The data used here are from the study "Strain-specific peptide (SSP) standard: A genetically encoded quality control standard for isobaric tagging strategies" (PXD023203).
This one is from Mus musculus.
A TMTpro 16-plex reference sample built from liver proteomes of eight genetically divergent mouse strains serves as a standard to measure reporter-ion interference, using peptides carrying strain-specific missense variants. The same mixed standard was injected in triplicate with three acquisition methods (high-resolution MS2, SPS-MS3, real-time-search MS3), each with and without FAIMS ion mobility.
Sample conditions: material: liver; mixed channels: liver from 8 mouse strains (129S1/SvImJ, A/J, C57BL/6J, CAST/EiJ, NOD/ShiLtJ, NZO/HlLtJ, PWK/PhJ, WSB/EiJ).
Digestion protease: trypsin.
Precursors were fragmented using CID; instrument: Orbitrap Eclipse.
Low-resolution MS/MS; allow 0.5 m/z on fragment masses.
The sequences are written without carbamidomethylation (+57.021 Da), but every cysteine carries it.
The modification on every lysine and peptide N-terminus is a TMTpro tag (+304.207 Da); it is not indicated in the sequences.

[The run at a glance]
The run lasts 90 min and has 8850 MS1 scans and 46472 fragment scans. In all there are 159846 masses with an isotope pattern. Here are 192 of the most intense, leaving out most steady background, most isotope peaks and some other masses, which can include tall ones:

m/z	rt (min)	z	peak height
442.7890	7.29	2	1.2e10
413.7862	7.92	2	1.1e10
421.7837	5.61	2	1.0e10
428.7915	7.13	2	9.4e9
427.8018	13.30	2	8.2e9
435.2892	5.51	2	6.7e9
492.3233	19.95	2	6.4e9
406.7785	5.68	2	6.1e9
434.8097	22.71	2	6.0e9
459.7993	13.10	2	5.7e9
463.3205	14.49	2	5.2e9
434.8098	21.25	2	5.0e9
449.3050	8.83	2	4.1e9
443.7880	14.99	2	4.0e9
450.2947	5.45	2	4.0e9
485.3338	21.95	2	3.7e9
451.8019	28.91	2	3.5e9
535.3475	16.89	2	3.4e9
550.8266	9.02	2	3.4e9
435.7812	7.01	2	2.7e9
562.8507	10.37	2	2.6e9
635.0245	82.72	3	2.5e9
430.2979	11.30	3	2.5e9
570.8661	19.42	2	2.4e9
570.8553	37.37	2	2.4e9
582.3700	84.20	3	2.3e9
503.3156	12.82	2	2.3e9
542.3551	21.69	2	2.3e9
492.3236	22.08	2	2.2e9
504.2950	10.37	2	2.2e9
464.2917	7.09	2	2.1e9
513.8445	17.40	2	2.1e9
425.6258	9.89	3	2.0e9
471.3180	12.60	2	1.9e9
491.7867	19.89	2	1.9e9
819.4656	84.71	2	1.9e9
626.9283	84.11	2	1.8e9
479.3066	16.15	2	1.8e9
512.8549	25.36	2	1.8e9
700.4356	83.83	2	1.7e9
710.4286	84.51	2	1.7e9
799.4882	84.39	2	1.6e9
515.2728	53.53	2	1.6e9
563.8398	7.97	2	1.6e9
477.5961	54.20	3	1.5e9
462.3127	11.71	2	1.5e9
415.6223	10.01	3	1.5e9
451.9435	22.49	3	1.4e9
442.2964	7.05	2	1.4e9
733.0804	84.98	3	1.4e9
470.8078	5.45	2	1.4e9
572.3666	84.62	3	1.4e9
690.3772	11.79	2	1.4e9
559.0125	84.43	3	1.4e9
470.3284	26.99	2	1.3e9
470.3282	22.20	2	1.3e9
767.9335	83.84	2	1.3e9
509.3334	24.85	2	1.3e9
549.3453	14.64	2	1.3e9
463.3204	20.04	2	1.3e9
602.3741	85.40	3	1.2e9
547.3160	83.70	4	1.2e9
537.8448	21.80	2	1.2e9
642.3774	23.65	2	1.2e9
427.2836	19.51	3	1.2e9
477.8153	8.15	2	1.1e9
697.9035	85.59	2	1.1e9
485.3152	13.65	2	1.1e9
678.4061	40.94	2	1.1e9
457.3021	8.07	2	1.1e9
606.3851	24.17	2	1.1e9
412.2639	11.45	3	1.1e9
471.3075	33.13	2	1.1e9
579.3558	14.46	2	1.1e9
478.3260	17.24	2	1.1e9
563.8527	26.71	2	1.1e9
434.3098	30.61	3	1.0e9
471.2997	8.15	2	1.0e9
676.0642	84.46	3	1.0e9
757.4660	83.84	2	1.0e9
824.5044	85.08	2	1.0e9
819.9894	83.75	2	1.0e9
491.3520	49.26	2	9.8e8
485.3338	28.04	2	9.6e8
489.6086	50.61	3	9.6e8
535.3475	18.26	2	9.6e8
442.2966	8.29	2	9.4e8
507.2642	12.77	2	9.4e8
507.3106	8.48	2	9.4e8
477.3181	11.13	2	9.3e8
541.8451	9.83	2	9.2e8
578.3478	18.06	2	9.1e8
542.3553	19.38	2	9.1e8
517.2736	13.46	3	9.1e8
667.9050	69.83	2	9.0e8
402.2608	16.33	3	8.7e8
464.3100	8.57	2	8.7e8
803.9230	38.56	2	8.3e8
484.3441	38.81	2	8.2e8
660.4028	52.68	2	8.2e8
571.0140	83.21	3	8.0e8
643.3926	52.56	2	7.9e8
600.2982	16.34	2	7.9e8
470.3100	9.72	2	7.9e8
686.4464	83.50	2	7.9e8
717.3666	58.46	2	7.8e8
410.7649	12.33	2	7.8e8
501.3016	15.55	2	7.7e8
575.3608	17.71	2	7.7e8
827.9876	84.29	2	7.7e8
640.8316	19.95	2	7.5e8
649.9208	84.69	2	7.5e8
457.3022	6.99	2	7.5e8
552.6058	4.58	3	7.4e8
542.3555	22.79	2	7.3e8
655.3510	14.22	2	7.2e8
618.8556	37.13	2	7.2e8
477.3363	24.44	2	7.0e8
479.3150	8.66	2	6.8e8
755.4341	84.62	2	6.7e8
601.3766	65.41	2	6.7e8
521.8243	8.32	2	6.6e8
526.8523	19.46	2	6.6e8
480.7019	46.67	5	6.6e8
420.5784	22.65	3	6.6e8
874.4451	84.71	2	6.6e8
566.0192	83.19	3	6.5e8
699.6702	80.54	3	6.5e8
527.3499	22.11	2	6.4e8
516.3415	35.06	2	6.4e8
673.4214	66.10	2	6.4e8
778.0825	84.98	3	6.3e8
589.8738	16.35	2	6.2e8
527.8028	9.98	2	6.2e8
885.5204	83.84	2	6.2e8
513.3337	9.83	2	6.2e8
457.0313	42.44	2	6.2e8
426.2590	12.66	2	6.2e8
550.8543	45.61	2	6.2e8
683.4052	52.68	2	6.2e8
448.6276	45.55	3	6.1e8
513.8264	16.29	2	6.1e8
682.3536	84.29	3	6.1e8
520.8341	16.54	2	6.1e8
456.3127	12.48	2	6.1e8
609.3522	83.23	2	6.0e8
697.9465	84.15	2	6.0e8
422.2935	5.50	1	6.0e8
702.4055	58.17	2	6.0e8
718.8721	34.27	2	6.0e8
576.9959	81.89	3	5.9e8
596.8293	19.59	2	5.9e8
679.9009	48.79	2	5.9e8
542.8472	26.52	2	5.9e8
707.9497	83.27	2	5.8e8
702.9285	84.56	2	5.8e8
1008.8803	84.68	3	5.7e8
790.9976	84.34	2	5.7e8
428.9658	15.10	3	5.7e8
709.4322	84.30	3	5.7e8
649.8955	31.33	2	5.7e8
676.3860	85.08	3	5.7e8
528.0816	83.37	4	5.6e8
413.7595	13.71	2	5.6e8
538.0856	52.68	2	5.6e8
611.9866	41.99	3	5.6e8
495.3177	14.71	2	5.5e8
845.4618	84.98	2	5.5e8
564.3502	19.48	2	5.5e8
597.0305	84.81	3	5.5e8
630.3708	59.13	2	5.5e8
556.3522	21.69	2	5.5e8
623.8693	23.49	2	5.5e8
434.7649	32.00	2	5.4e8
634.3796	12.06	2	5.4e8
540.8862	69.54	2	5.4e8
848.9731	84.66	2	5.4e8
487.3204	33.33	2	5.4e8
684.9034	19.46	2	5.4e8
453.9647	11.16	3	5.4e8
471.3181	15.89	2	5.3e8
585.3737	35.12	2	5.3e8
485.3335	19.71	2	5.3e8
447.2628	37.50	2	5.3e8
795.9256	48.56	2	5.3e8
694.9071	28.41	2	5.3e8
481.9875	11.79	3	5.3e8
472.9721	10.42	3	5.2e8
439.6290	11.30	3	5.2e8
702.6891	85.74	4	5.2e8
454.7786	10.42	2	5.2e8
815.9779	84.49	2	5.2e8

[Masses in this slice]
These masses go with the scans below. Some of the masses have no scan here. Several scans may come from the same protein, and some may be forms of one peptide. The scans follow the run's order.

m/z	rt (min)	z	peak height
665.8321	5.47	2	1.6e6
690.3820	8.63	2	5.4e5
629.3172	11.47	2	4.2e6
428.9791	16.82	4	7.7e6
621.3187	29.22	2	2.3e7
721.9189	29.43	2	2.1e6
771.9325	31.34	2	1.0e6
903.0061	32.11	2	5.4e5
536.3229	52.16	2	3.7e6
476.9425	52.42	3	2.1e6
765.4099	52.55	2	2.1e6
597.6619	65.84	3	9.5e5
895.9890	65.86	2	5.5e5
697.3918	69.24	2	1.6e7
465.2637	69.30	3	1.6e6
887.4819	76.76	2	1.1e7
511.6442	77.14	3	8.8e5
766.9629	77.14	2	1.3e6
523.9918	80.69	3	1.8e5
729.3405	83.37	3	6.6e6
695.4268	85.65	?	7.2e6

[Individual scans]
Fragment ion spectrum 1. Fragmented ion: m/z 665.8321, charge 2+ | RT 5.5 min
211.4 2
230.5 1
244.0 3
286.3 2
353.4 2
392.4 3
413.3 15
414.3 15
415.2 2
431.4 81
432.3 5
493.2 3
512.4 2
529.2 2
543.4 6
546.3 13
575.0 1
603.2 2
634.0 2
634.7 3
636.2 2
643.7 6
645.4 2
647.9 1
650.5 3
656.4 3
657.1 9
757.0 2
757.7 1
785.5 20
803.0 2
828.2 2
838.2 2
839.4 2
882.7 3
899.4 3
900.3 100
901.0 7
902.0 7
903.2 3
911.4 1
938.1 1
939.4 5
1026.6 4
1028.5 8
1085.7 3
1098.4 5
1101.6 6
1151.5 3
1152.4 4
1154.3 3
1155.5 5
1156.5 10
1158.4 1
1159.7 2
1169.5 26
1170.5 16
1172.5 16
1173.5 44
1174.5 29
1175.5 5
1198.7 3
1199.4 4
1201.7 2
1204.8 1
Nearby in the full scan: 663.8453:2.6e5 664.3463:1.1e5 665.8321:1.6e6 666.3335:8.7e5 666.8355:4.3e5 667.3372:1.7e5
Labelled peaks: y4+ (431.4), y5+ (546.3), y8+ (939.4), b2+ (493.2), b3+ (656.4), b4+ (785.5), b5+ (900.3), b6+ (1028.5), b8+ (1156.5), y4-H2O+ (413.3), y5-NH3+ (529.2), precursor-H2O++ (657.1), y4+ isotope (432.3)
Peptide: STYEDQGAR (confidence 99%)
Protein: a variant or close relative of Small ribosomal subunit protein mS39 (Ptcd3, Q14C51)

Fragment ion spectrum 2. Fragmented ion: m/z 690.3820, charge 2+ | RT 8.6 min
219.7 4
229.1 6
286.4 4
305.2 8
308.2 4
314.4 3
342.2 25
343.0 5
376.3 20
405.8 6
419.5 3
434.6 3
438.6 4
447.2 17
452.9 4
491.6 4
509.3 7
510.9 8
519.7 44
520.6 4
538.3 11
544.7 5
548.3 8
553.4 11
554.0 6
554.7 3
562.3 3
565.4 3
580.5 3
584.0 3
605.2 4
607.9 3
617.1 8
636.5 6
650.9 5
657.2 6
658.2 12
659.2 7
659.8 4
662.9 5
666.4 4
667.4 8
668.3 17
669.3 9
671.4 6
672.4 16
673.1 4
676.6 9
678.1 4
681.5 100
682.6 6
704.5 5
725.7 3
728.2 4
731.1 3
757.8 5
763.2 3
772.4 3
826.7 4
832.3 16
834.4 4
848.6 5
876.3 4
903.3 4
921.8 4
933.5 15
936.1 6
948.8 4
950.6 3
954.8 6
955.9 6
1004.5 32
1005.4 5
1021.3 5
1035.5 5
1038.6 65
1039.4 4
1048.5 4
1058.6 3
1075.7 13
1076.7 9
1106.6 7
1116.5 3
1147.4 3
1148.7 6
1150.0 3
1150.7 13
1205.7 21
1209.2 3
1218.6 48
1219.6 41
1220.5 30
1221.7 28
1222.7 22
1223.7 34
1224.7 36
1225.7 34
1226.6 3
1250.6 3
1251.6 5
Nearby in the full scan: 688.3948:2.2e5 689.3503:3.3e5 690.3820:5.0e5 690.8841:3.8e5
Labelled peaks: y9+ (832.3), y10+ (933.5), y11+ (1004.5), b1+ (376.3), b2+ (447.2), b3+ (548.3), b5+ (676.6), b9+ (1035.5), b10+ (1106.6), b11+ (1205.7), b5-H2O+ (658.2), precursor-H2O++ (681.5), y11+ isotope (1005.4)
Peptide: AATGASGTNAVR (confidence 99%)
Protein: Probable D-lactate dehydrogenase, mitochondrial (Ldhd, Q7TNG8)

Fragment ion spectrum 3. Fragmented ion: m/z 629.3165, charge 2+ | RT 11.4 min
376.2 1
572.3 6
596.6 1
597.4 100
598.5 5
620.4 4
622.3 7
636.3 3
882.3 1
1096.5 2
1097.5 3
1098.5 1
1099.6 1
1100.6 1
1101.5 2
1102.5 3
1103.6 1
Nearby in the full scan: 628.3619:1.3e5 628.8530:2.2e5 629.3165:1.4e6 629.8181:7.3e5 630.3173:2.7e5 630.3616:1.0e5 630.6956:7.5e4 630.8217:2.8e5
Labelled peaks: y5+ (636.3), b1+ (376.2), b3+ (622.3), precursor-H2O++ (620.4)
Peptide: AMDNM[+15.9949]TVR (confidence 85%)
Protein: Adrenodoxin, mitochondrial (Fdx1, P46656)

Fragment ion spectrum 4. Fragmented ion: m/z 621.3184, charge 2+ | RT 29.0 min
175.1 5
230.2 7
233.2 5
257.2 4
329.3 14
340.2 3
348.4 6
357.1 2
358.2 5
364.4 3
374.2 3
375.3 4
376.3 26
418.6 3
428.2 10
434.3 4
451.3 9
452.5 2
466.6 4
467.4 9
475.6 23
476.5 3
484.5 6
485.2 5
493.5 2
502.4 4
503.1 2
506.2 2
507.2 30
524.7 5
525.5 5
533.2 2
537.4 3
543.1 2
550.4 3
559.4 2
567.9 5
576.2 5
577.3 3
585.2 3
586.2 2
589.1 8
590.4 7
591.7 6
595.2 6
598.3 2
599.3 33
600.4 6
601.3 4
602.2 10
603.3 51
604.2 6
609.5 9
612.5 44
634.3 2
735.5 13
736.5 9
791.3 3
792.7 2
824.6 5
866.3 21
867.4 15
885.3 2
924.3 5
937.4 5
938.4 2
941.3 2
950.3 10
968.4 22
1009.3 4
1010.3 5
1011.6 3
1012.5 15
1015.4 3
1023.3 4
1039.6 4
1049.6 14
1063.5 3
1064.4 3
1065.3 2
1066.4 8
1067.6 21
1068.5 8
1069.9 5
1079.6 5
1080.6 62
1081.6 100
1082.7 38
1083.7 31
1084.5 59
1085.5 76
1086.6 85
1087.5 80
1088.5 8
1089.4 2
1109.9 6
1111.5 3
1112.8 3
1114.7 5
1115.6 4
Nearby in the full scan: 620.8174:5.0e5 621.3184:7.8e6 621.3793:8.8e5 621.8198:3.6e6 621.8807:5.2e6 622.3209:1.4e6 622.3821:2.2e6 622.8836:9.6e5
Labelled peaks: y1+ (175.1), y3+ (375.3), y6+ (735.5), y7+ (866.3), b1+ (376.3), b2+ (507.2), b6+ (968.4), b7+ (1067.6), y2-NH3+ (257.2), y3-NH3+ (358.2), y5-H2O+ (602.2), b6-H2O+ (950.3), b7-H2O+ (1049.6), a1+ (348.4), precursor-H2O++ (612.5), b7+ isotope (1068.5)
Peptide: AMDNMTVR (confidence 98%)
Protein: Adrenodoxin, mitochondrial (Fdx1, P46656)

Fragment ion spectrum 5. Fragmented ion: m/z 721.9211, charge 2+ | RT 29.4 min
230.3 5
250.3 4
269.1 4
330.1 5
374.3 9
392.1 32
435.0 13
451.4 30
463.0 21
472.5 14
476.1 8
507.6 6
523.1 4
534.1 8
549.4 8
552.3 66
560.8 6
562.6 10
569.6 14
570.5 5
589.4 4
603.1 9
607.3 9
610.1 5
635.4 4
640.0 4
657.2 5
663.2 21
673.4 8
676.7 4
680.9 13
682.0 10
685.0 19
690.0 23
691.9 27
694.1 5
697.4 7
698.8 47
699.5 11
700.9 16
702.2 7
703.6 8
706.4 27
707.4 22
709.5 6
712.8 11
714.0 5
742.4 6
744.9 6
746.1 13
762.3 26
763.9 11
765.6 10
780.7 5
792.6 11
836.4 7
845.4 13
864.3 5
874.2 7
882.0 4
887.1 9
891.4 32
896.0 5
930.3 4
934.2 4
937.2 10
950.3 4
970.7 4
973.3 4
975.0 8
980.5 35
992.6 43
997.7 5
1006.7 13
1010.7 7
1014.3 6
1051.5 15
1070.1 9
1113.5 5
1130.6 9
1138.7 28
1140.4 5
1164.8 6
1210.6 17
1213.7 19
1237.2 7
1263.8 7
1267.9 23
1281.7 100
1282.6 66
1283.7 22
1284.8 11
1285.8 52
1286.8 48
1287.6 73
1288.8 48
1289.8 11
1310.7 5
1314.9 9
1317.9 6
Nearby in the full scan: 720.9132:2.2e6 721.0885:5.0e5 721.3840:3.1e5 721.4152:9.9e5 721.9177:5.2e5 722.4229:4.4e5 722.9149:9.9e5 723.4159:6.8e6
Labelled peaks: y1+ (451.4), y2+ (552.3), y6+ (980.5), y7+ (1051.5), b1+ (392.1), b2+ (463.0), b4+ (663.2), b6+ (891.4), b7+ (992.6), y4-H2O+ (762.3), a4+ (635.4), precursor-H2O++ (712.8)
Peptide: SAAET[+27.9949]VTK (confidence 90%)
Protein: 10 kDa heat shock protein, mitochondrial (Hspe1, Q64433)

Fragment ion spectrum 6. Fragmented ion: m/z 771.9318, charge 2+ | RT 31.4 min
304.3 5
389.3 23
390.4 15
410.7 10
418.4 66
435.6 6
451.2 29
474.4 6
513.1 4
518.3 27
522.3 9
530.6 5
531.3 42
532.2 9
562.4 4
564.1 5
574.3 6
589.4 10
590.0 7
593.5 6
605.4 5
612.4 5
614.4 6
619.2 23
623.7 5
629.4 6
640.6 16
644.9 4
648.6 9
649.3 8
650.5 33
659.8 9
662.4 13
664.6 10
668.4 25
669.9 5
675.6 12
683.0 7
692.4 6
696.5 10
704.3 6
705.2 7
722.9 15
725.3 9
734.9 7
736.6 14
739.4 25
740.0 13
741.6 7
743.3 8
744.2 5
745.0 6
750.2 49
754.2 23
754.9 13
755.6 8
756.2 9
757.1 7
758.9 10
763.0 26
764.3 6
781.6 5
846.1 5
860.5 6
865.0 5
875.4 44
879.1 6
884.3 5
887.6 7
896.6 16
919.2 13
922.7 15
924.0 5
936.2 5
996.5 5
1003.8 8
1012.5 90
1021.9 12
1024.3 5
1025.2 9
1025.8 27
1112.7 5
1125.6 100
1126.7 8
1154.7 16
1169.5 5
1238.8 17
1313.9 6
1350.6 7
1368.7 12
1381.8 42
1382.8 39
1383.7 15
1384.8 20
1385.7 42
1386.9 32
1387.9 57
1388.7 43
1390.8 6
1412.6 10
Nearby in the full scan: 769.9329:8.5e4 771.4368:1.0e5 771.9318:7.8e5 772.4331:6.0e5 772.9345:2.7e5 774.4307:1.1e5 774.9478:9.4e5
Labelled peaks: y3+ (389.3), y4+ (518.3), y8+ (875.4), y9+ (1012.5), y10+ (1125.6), b1+ (418.4), b2+ (531.3), b3+ (668.4), b4+ (725.3), b6+ (896.6), b8+ (1154.7), b10+ (1368.7), y5-H2O+ (629.4), b3-H2O+ (650.5), a3+ (640.6), precursor-H2O++ (763.0), b2+ isotope (532.2), y10+ isotope (1126.7)
Peptide: LIHGGNEETLR (confidence 99%)
Protein: Carnitine O-palmitoyltransferase 2, mitochondrial (Cpt2, P52825)

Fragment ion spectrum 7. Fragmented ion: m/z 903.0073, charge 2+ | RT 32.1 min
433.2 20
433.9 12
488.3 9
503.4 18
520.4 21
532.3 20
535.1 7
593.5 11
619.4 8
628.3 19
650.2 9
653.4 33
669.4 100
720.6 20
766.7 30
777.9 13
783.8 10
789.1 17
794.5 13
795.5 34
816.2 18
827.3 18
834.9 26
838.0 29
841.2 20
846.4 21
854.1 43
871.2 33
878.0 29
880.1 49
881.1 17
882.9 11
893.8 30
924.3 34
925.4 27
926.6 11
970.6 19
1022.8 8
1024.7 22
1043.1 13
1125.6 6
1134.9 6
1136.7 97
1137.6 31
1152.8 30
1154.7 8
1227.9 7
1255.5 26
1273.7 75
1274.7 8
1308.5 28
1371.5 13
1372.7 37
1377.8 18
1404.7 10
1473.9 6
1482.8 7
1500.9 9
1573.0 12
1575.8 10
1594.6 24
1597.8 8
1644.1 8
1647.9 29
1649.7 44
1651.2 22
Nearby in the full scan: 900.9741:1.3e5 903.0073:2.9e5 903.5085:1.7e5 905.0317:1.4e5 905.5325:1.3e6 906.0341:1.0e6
Labelled peaks: y3+ (653.4), y6+ (924.3), y8+ (1136.7), y9+ (1273.7), y10+ (1372.7), b2+ (532.3), b3+ (669.4), b8+ (1152.8), b8-H2O+ (1134.9), y4+ or b4+ (766.7), y8+ isotope (1137.6), y9+ isotope (1274.7)
Peptide: QVHPDTGIS[+27.9949]SK (confidence 40%); or QVHPDTGISS[+27.9949]K (confidence 40%)
Too few site-determining ions to place the modification firmly.
Protein: Histone H2B type 1-C/E/G (H2bc4, Q6ZWY9) (or a close relative)

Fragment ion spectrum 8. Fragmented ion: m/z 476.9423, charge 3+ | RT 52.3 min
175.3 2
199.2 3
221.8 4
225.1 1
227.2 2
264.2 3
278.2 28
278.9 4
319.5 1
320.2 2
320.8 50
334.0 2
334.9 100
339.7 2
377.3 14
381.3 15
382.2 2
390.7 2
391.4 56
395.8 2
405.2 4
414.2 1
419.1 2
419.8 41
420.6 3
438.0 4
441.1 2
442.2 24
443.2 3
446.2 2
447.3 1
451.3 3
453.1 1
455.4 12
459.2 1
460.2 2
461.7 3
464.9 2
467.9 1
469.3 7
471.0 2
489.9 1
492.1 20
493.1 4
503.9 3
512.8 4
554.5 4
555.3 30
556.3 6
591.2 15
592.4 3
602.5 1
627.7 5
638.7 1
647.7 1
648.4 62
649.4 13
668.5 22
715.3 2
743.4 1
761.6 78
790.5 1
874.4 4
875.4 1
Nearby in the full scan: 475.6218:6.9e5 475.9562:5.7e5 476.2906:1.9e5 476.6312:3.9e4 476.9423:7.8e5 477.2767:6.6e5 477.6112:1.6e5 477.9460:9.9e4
Labelled peaks: y3+ (405.2), y4+ (492.1), y5+ (591.2), y6+ (648.4), y7+ (761.6), y7++ (381.3), y8+ (874.4), y8++ (438.0), b1+ (442.2), b1++ (221.8), b2+ (555.3), b2++ (278.2), b3+ (668.5), b3++ (334.9), b4++ (391.4), b5++ (419.8), b6++ (469.3), b7++ (512.8), b9++ (627.7), b1+ isotope (443.2), y4+ isotope (493.1), b2+ isotope (556.3), y6+ isotope (649.4), y8+ isotope (875.4)
Peptide: HLIIGVSS[+27.9949]DR (confidence 75%)
Protein: ATP synthase F(1) complex subunit gamma, mitochondrial (Atp5f1c, Q91VR2), if the peptide is right

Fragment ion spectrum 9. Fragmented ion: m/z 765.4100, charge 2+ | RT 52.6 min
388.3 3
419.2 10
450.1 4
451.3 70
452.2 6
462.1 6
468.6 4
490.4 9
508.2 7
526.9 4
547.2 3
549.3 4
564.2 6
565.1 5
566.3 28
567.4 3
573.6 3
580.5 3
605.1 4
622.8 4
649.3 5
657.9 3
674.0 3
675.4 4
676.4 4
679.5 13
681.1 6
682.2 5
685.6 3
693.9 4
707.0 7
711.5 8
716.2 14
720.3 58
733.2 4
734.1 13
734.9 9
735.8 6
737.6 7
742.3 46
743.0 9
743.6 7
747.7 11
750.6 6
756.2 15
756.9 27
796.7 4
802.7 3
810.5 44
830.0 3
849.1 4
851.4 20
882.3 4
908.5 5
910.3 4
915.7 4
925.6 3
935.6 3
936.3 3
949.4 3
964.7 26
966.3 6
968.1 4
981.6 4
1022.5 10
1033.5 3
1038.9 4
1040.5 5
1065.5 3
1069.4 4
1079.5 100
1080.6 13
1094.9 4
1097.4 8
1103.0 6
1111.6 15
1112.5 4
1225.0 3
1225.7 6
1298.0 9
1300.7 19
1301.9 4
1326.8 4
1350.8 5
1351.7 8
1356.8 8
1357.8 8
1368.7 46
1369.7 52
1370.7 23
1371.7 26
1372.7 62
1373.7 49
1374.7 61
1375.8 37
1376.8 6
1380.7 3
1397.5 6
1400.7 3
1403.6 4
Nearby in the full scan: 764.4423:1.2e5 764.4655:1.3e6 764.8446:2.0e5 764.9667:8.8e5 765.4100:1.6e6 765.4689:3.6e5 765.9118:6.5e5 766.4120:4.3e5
Labelled peaks: y1+ (451.3), y2+ (566.3), y3+ (679.5), y4+ (810.5), y5+ (925.6), y6+ (1040.5), y7+ (1111.6), b1+ (419.2), b2+ (490.4), b4+ (720.3), b5+ (851.4), b7+ (1079.5), y2-NH3+ (549.3), y5-NH3+ (908.5), y6-H2O+ (1022.5), y1+ isotope (452.2), y2+ isotope (567.4), b7+ isotope (1080.6), y7+ isotope (1112.5)
Peptide: NAS[+27.9949]DMIDK (confidence 90%)
Protein: ATP synthase F(1) complex subunit gamma, mitochondrial (Atp5f1c, Q91VR2)

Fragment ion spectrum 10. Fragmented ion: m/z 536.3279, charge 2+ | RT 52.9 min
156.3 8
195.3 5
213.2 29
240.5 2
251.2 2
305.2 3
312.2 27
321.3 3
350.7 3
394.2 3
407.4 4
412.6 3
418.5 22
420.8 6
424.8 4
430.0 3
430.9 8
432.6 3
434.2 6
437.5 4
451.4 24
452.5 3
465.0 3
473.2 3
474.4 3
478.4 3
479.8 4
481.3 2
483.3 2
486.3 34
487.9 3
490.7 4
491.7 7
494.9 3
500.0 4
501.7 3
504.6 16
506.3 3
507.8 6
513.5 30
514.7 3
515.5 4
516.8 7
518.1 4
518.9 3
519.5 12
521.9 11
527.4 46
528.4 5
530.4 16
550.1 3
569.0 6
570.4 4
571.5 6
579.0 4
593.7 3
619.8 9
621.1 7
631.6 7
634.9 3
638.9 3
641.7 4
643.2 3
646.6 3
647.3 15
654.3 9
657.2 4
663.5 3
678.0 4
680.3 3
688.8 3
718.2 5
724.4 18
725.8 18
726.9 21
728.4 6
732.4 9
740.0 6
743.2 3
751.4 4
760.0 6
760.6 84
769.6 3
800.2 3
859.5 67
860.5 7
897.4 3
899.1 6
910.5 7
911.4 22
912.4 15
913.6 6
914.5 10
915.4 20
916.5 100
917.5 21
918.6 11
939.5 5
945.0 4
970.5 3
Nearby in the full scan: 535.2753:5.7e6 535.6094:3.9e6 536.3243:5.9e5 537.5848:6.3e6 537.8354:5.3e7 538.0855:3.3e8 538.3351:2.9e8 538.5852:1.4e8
Labelled peaks: y1+ (156.3), y2+ (213.2), y3+ (312.2), y7+ (654.3), b1+ (418.5), b2+ (519.5), b4+ (647.3), b5+ (760.6), b6+ (859.5), b7+ (916.5), precursor-H2O++ (527.4), b6+ isotope (860.5), b7+ isotope (917.5)
Peptide: LTGAIVGH (confidence 98%)
Protein: Probable D-lactate dehydrogenase, mitochondrial (Ldhd, Q7TNG8)

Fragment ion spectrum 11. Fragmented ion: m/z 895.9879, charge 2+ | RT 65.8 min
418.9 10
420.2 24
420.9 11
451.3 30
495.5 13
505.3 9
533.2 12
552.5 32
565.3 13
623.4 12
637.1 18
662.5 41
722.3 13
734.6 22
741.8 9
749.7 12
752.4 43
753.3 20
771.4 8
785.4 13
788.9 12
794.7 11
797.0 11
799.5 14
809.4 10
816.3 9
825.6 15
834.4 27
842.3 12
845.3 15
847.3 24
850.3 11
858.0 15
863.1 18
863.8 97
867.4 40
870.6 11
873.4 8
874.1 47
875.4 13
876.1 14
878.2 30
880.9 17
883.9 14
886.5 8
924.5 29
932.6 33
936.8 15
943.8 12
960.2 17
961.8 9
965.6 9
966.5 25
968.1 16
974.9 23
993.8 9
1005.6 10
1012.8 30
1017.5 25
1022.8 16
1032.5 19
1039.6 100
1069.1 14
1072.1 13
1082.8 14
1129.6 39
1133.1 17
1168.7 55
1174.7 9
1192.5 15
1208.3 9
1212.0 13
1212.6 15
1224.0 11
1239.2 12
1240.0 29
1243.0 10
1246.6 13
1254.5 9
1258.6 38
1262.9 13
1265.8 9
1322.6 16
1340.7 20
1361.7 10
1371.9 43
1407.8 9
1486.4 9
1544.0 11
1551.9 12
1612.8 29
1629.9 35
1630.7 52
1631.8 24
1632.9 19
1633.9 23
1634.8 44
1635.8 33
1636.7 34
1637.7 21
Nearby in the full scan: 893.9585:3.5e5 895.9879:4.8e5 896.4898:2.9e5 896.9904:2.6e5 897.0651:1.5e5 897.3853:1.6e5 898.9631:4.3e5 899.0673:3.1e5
Labelled peaks: y1+ (451.3), y2+ (552.5), y3+ (623.4), y4+ (752.4), y5+ (867.4), y6+ (966.5), y7+ (1129.6), y8+ (1258.6), y9+ (1371.9), b1+ (420.2), b2+ (533.2), b3+ (662.5), b4+ (825.6), b5+ (924.5), b6+ (1039.6), b7+ (1168.7), b9+ (1340.7), b9-H2O+ (1322.6), a2+ (505.3), y4+ isotope (753.3)
Peptide: DIEYVDEATK (confidence 99%)
Protein: Epiplakin (Eppk1, Q8R0W0)

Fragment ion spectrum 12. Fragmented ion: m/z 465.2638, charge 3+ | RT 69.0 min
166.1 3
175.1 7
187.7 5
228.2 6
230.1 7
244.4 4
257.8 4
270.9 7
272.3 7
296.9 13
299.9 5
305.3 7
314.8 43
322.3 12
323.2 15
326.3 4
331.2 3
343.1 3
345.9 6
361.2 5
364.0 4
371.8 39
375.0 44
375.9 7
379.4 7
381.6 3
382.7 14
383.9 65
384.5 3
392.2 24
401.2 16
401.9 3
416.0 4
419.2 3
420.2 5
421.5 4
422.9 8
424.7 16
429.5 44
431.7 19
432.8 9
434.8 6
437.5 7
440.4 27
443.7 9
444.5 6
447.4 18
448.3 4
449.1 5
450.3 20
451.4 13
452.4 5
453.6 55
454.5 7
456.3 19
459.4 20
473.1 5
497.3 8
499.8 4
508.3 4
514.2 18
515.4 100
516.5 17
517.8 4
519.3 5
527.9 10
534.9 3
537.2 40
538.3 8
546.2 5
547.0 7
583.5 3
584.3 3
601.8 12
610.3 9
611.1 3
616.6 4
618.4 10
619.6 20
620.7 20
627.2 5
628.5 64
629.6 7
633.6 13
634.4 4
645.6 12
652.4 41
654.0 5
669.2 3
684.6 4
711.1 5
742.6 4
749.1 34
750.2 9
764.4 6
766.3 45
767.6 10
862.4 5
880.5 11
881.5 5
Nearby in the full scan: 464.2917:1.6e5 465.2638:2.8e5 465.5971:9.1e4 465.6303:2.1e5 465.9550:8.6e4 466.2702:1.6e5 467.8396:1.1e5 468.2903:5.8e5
Labelled peaks: y1+ (175.1), y2+ (322.3), y3+ (450.3), y5+ (652.4), y6+ (766.3), y6++ (383.9), y7++ (440.4), b2+ (515.4), b3+ (628.5), b4+ (742.6), b4++ (371.8), b5++ (429.5), b8++ (610.3), b7-H2O++ (527.9), y4+ or b7++ (537.2), precursor-H2O+++ (459.4), b2+ isotope (516.5), b3+ isotope (629.6)
Peptide: PLLNDSQFR (confidence 99%)
Protein: Carnitine O-palmitoyltransferase 2, mitochondrial (Cpt2, P52825)

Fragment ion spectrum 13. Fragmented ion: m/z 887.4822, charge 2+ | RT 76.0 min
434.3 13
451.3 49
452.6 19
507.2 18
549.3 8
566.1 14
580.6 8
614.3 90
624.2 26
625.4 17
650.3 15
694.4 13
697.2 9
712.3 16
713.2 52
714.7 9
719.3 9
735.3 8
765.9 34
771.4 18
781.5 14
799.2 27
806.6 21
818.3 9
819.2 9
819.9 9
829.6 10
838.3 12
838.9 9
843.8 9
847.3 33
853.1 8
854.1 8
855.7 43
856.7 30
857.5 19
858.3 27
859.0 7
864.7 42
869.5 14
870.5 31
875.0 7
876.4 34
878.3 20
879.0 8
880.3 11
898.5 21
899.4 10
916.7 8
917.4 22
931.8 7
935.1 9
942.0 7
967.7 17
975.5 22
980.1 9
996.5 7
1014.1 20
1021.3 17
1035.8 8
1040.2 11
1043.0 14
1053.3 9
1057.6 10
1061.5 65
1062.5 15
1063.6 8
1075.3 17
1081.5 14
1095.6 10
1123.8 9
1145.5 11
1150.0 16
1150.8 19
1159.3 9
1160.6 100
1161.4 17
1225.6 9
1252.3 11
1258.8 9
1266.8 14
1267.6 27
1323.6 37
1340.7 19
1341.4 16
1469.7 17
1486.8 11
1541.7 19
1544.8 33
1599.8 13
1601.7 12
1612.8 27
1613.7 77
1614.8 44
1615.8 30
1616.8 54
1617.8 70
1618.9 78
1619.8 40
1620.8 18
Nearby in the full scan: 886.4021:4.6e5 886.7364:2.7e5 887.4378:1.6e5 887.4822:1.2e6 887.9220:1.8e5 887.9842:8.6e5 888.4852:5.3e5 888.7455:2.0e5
Labelled peaks: y1+ (451.3), y2+ (614.3), y3+ (713.2), y4+ (876.4), y5+ (975.5), y7+ (1225.6), y8+ (1340.7), b2+ (549.3), b3+ (712.3), b5+ (898.5), b6+ (1061.5), b7+ (1160.6), b8+ (1323.6), b1+ or y1-NH3+ (434.3), b5+ isotope (899.4), b6+ isotope (1062.5), b7+ isotope (1161.4)
Peptide: ES[+27.9949]YSVYVYK (confidence 90%)
Protein: Histone H2B type 1-C/E/G (H2bc4, Q6ZWY9) (or a close relative)

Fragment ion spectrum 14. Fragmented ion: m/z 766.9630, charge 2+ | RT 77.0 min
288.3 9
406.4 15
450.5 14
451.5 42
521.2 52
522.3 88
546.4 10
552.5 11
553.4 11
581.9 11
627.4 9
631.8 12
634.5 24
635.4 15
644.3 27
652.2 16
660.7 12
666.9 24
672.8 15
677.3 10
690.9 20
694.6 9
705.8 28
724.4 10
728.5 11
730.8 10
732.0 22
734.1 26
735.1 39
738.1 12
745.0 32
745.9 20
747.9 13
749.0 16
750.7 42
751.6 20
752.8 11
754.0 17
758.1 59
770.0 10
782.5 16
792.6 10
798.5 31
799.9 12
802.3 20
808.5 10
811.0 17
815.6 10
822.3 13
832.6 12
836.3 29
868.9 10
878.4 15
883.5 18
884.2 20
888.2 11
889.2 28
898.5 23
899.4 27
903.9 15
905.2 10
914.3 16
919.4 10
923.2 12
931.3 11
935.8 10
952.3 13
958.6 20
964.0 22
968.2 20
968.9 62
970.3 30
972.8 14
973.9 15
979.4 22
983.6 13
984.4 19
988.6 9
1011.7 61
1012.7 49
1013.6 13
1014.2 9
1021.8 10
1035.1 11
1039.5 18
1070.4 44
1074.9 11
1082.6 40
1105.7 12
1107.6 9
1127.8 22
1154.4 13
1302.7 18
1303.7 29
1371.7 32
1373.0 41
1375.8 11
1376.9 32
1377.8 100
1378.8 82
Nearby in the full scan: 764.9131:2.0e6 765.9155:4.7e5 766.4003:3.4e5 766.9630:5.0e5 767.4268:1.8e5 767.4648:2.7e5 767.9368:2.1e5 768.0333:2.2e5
Labelled peaks: y1+ (451.5), y2+ (522.3), y4+ (798.5), y5+ (899.4), y5++ (450.5), y7+ (1127.8), b1+ (406.4), b2+ (521.2), b3+ (634.5), b5+ (898.5), b6+ (1011.7), b7+ (1082.6), precursor-H2O++ (758.1)
Peptide: TDITYLAK (confidence 99%)
Protein: Alanine--glyoxylate aminotransferase (Agxt, O35423)

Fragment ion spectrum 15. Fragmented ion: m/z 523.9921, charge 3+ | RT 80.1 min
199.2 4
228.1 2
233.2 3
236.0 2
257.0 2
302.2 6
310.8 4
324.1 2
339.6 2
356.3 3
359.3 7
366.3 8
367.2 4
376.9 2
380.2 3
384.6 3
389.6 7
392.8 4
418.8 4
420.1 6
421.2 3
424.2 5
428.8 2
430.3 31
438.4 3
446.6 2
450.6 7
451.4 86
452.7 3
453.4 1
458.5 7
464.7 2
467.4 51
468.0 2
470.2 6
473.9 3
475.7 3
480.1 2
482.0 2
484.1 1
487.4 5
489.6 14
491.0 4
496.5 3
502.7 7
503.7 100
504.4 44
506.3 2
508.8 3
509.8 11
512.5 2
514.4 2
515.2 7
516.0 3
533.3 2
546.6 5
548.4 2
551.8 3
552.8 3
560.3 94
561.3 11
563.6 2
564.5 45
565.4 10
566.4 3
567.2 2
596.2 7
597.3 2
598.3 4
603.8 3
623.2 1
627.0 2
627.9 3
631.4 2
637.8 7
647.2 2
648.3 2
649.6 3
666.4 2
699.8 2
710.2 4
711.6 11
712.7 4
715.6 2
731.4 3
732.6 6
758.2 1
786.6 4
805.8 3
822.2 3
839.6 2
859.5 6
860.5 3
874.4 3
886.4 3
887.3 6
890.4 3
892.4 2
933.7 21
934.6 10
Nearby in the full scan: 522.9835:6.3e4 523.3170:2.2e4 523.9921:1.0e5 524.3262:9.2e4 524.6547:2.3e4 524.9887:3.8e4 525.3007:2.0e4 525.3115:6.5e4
Labelled peaks: y1+ (451.4), y2+ (564.5), y3+ (711.6), y4+ (839.6), b2+ (504.4), b5++ (430.3), b6++ (503.7), b7++ (560.3), y2+ isotope (565.4), y3+ isotope (712.7)
Peptide: AQVQQFLK (confidence 99%)
Protein: WASH complex subunit 5 (Washc5, Q8C2E7)

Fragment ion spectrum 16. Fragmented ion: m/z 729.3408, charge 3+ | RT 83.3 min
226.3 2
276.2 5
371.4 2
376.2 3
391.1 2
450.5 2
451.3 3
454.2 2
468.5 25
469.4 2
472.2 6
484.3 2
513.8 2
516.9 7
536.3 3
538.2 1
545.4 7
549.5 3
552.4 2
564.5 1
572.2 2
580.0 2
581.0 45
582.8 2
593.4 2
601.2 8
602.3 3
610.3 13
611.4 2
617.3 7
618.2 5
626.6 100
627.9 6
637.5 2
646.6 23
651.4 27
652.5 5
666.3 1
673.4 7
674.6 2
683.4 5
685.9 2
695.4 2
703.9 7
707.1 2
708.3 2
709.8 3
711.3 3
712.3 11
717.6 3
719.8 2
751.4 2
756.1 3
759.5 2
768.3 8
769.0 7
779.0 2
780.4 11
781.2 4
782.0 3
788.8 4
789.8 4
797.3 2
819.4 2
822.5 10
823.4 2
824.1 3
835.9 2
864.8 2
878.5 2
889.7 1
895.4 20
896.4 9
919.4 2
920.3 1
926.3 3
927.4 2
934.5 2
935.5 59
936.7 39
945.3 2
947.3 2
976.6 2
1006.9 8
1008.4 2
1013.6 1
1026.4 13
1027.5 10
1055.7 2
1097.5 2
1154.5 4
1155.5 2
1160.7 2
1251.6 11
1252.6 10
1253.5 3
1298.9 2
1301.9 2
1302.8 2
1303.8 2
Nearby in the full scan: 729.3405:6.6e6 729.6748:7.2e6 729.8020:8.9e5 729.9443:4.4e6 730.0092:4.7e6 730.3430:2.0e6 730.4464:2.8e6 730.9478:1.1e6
Labelled peaks: y2+ (276.2), y5+ (651.4), y6+ (780.4), y7+ (895.4), y8+ (1026.4), y9+ (1097.5), y10+ (1154.5), y11+ (1251.6), y11++ (626.6), y14++ (788.8), b3+ (610.3), b5+ (822.5), b6+ (935.5), b6++ (468.5), b8++ (545.4), b9+ (1160.7), b9++ (581.0), b10++ (646.6), b11++ (703.9), a2+ (451.3), b3+ isotope (611.4), y5+ isotope (652.5), y6+ isotope (781.2), b5+ isotope (823.4), y7+ isotope (896.4), b6+ isotope (936.7), y8+ isotope (1027.5), y10+ isotope (1155.5), y11+ isotope (1252.6)
Peptide: SSMPDLPGAMDEPYDTR (confidence 99%)
Protein: Kynurenine--oxoglutarate transaminase 1 (Kyat1, Q8BTY1)

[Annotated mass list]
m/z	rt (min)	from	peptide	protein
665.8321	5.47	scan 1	STYEDQGAR	a variant or close relative of Ptcd3
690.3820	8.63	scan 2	AATGASGTNAVR	Ldhd
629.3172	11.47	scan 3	AMDNM[+15.9949]TVR	Fdx1
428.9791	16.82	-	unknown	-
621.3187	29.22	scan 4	AMDNMTVR	Fdx1
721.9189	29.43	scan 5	SAAET[+27.9949]VTK	Hspe1
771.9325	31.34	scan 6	LIHGGNEETLR	Cpt2
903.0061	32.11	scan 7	QVHPDTGIS[+27.9949]SK (site uncertain)	H2bc4 (or a close relative)
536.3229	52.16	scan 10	LTGAIVGH	Ldhd
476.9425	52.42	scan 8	HLIIGVSS[+27.9949]DR (uncertain)	Atp5f1c, if the peptide is right
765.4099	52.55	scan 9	NAS[+27.9949]DMIDK	Atp5f1c
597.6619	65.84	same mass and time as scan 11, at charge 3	DIEYVDEATK	Eppk1
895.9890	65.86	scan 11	DIEYVDEATK	Eppk1
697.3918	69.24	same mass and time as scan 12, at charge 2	PLLNDSQFR	Cpt2
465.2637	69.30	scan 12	PLLNDSQFR	Cpt2
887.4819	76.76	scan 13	ES[+27.9949]YSVYVYK	H2bc4 (or a close relative)
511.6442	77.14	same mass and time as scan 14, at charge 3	TDITYLAK	Agxt
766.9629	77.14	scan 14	TDITYLAK	Agxt
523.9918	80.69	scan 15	AQVQQFLK	Washc5
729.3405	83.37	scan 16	SSMPDLPGAMDEPYDTR	Kyat1
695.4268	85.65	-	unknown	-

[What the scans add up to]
- Scans 2 and 10: 2 peptides of Probable D-lactate dehydrogenase, mitochondrial (Ldhd, Q7TNG8). These scans cover residues 168-179 and 391-398 of its 484 residues.
- Scans 6 and 12: 2 peptides of Carnitine O-palmitoyltransferase 2, mitochondrial (Cpt2, P52825). These scans cover residues 70-78 and 306-316 of its 658 residues.
- Scans 7 and 13: 2 peptides of Histone H2B type 1-C/E/G (H2bc4, Q6ZWY9). These scans cover residues 36-44 and 48-58 of its 126 residues. Each could also come from a close relative.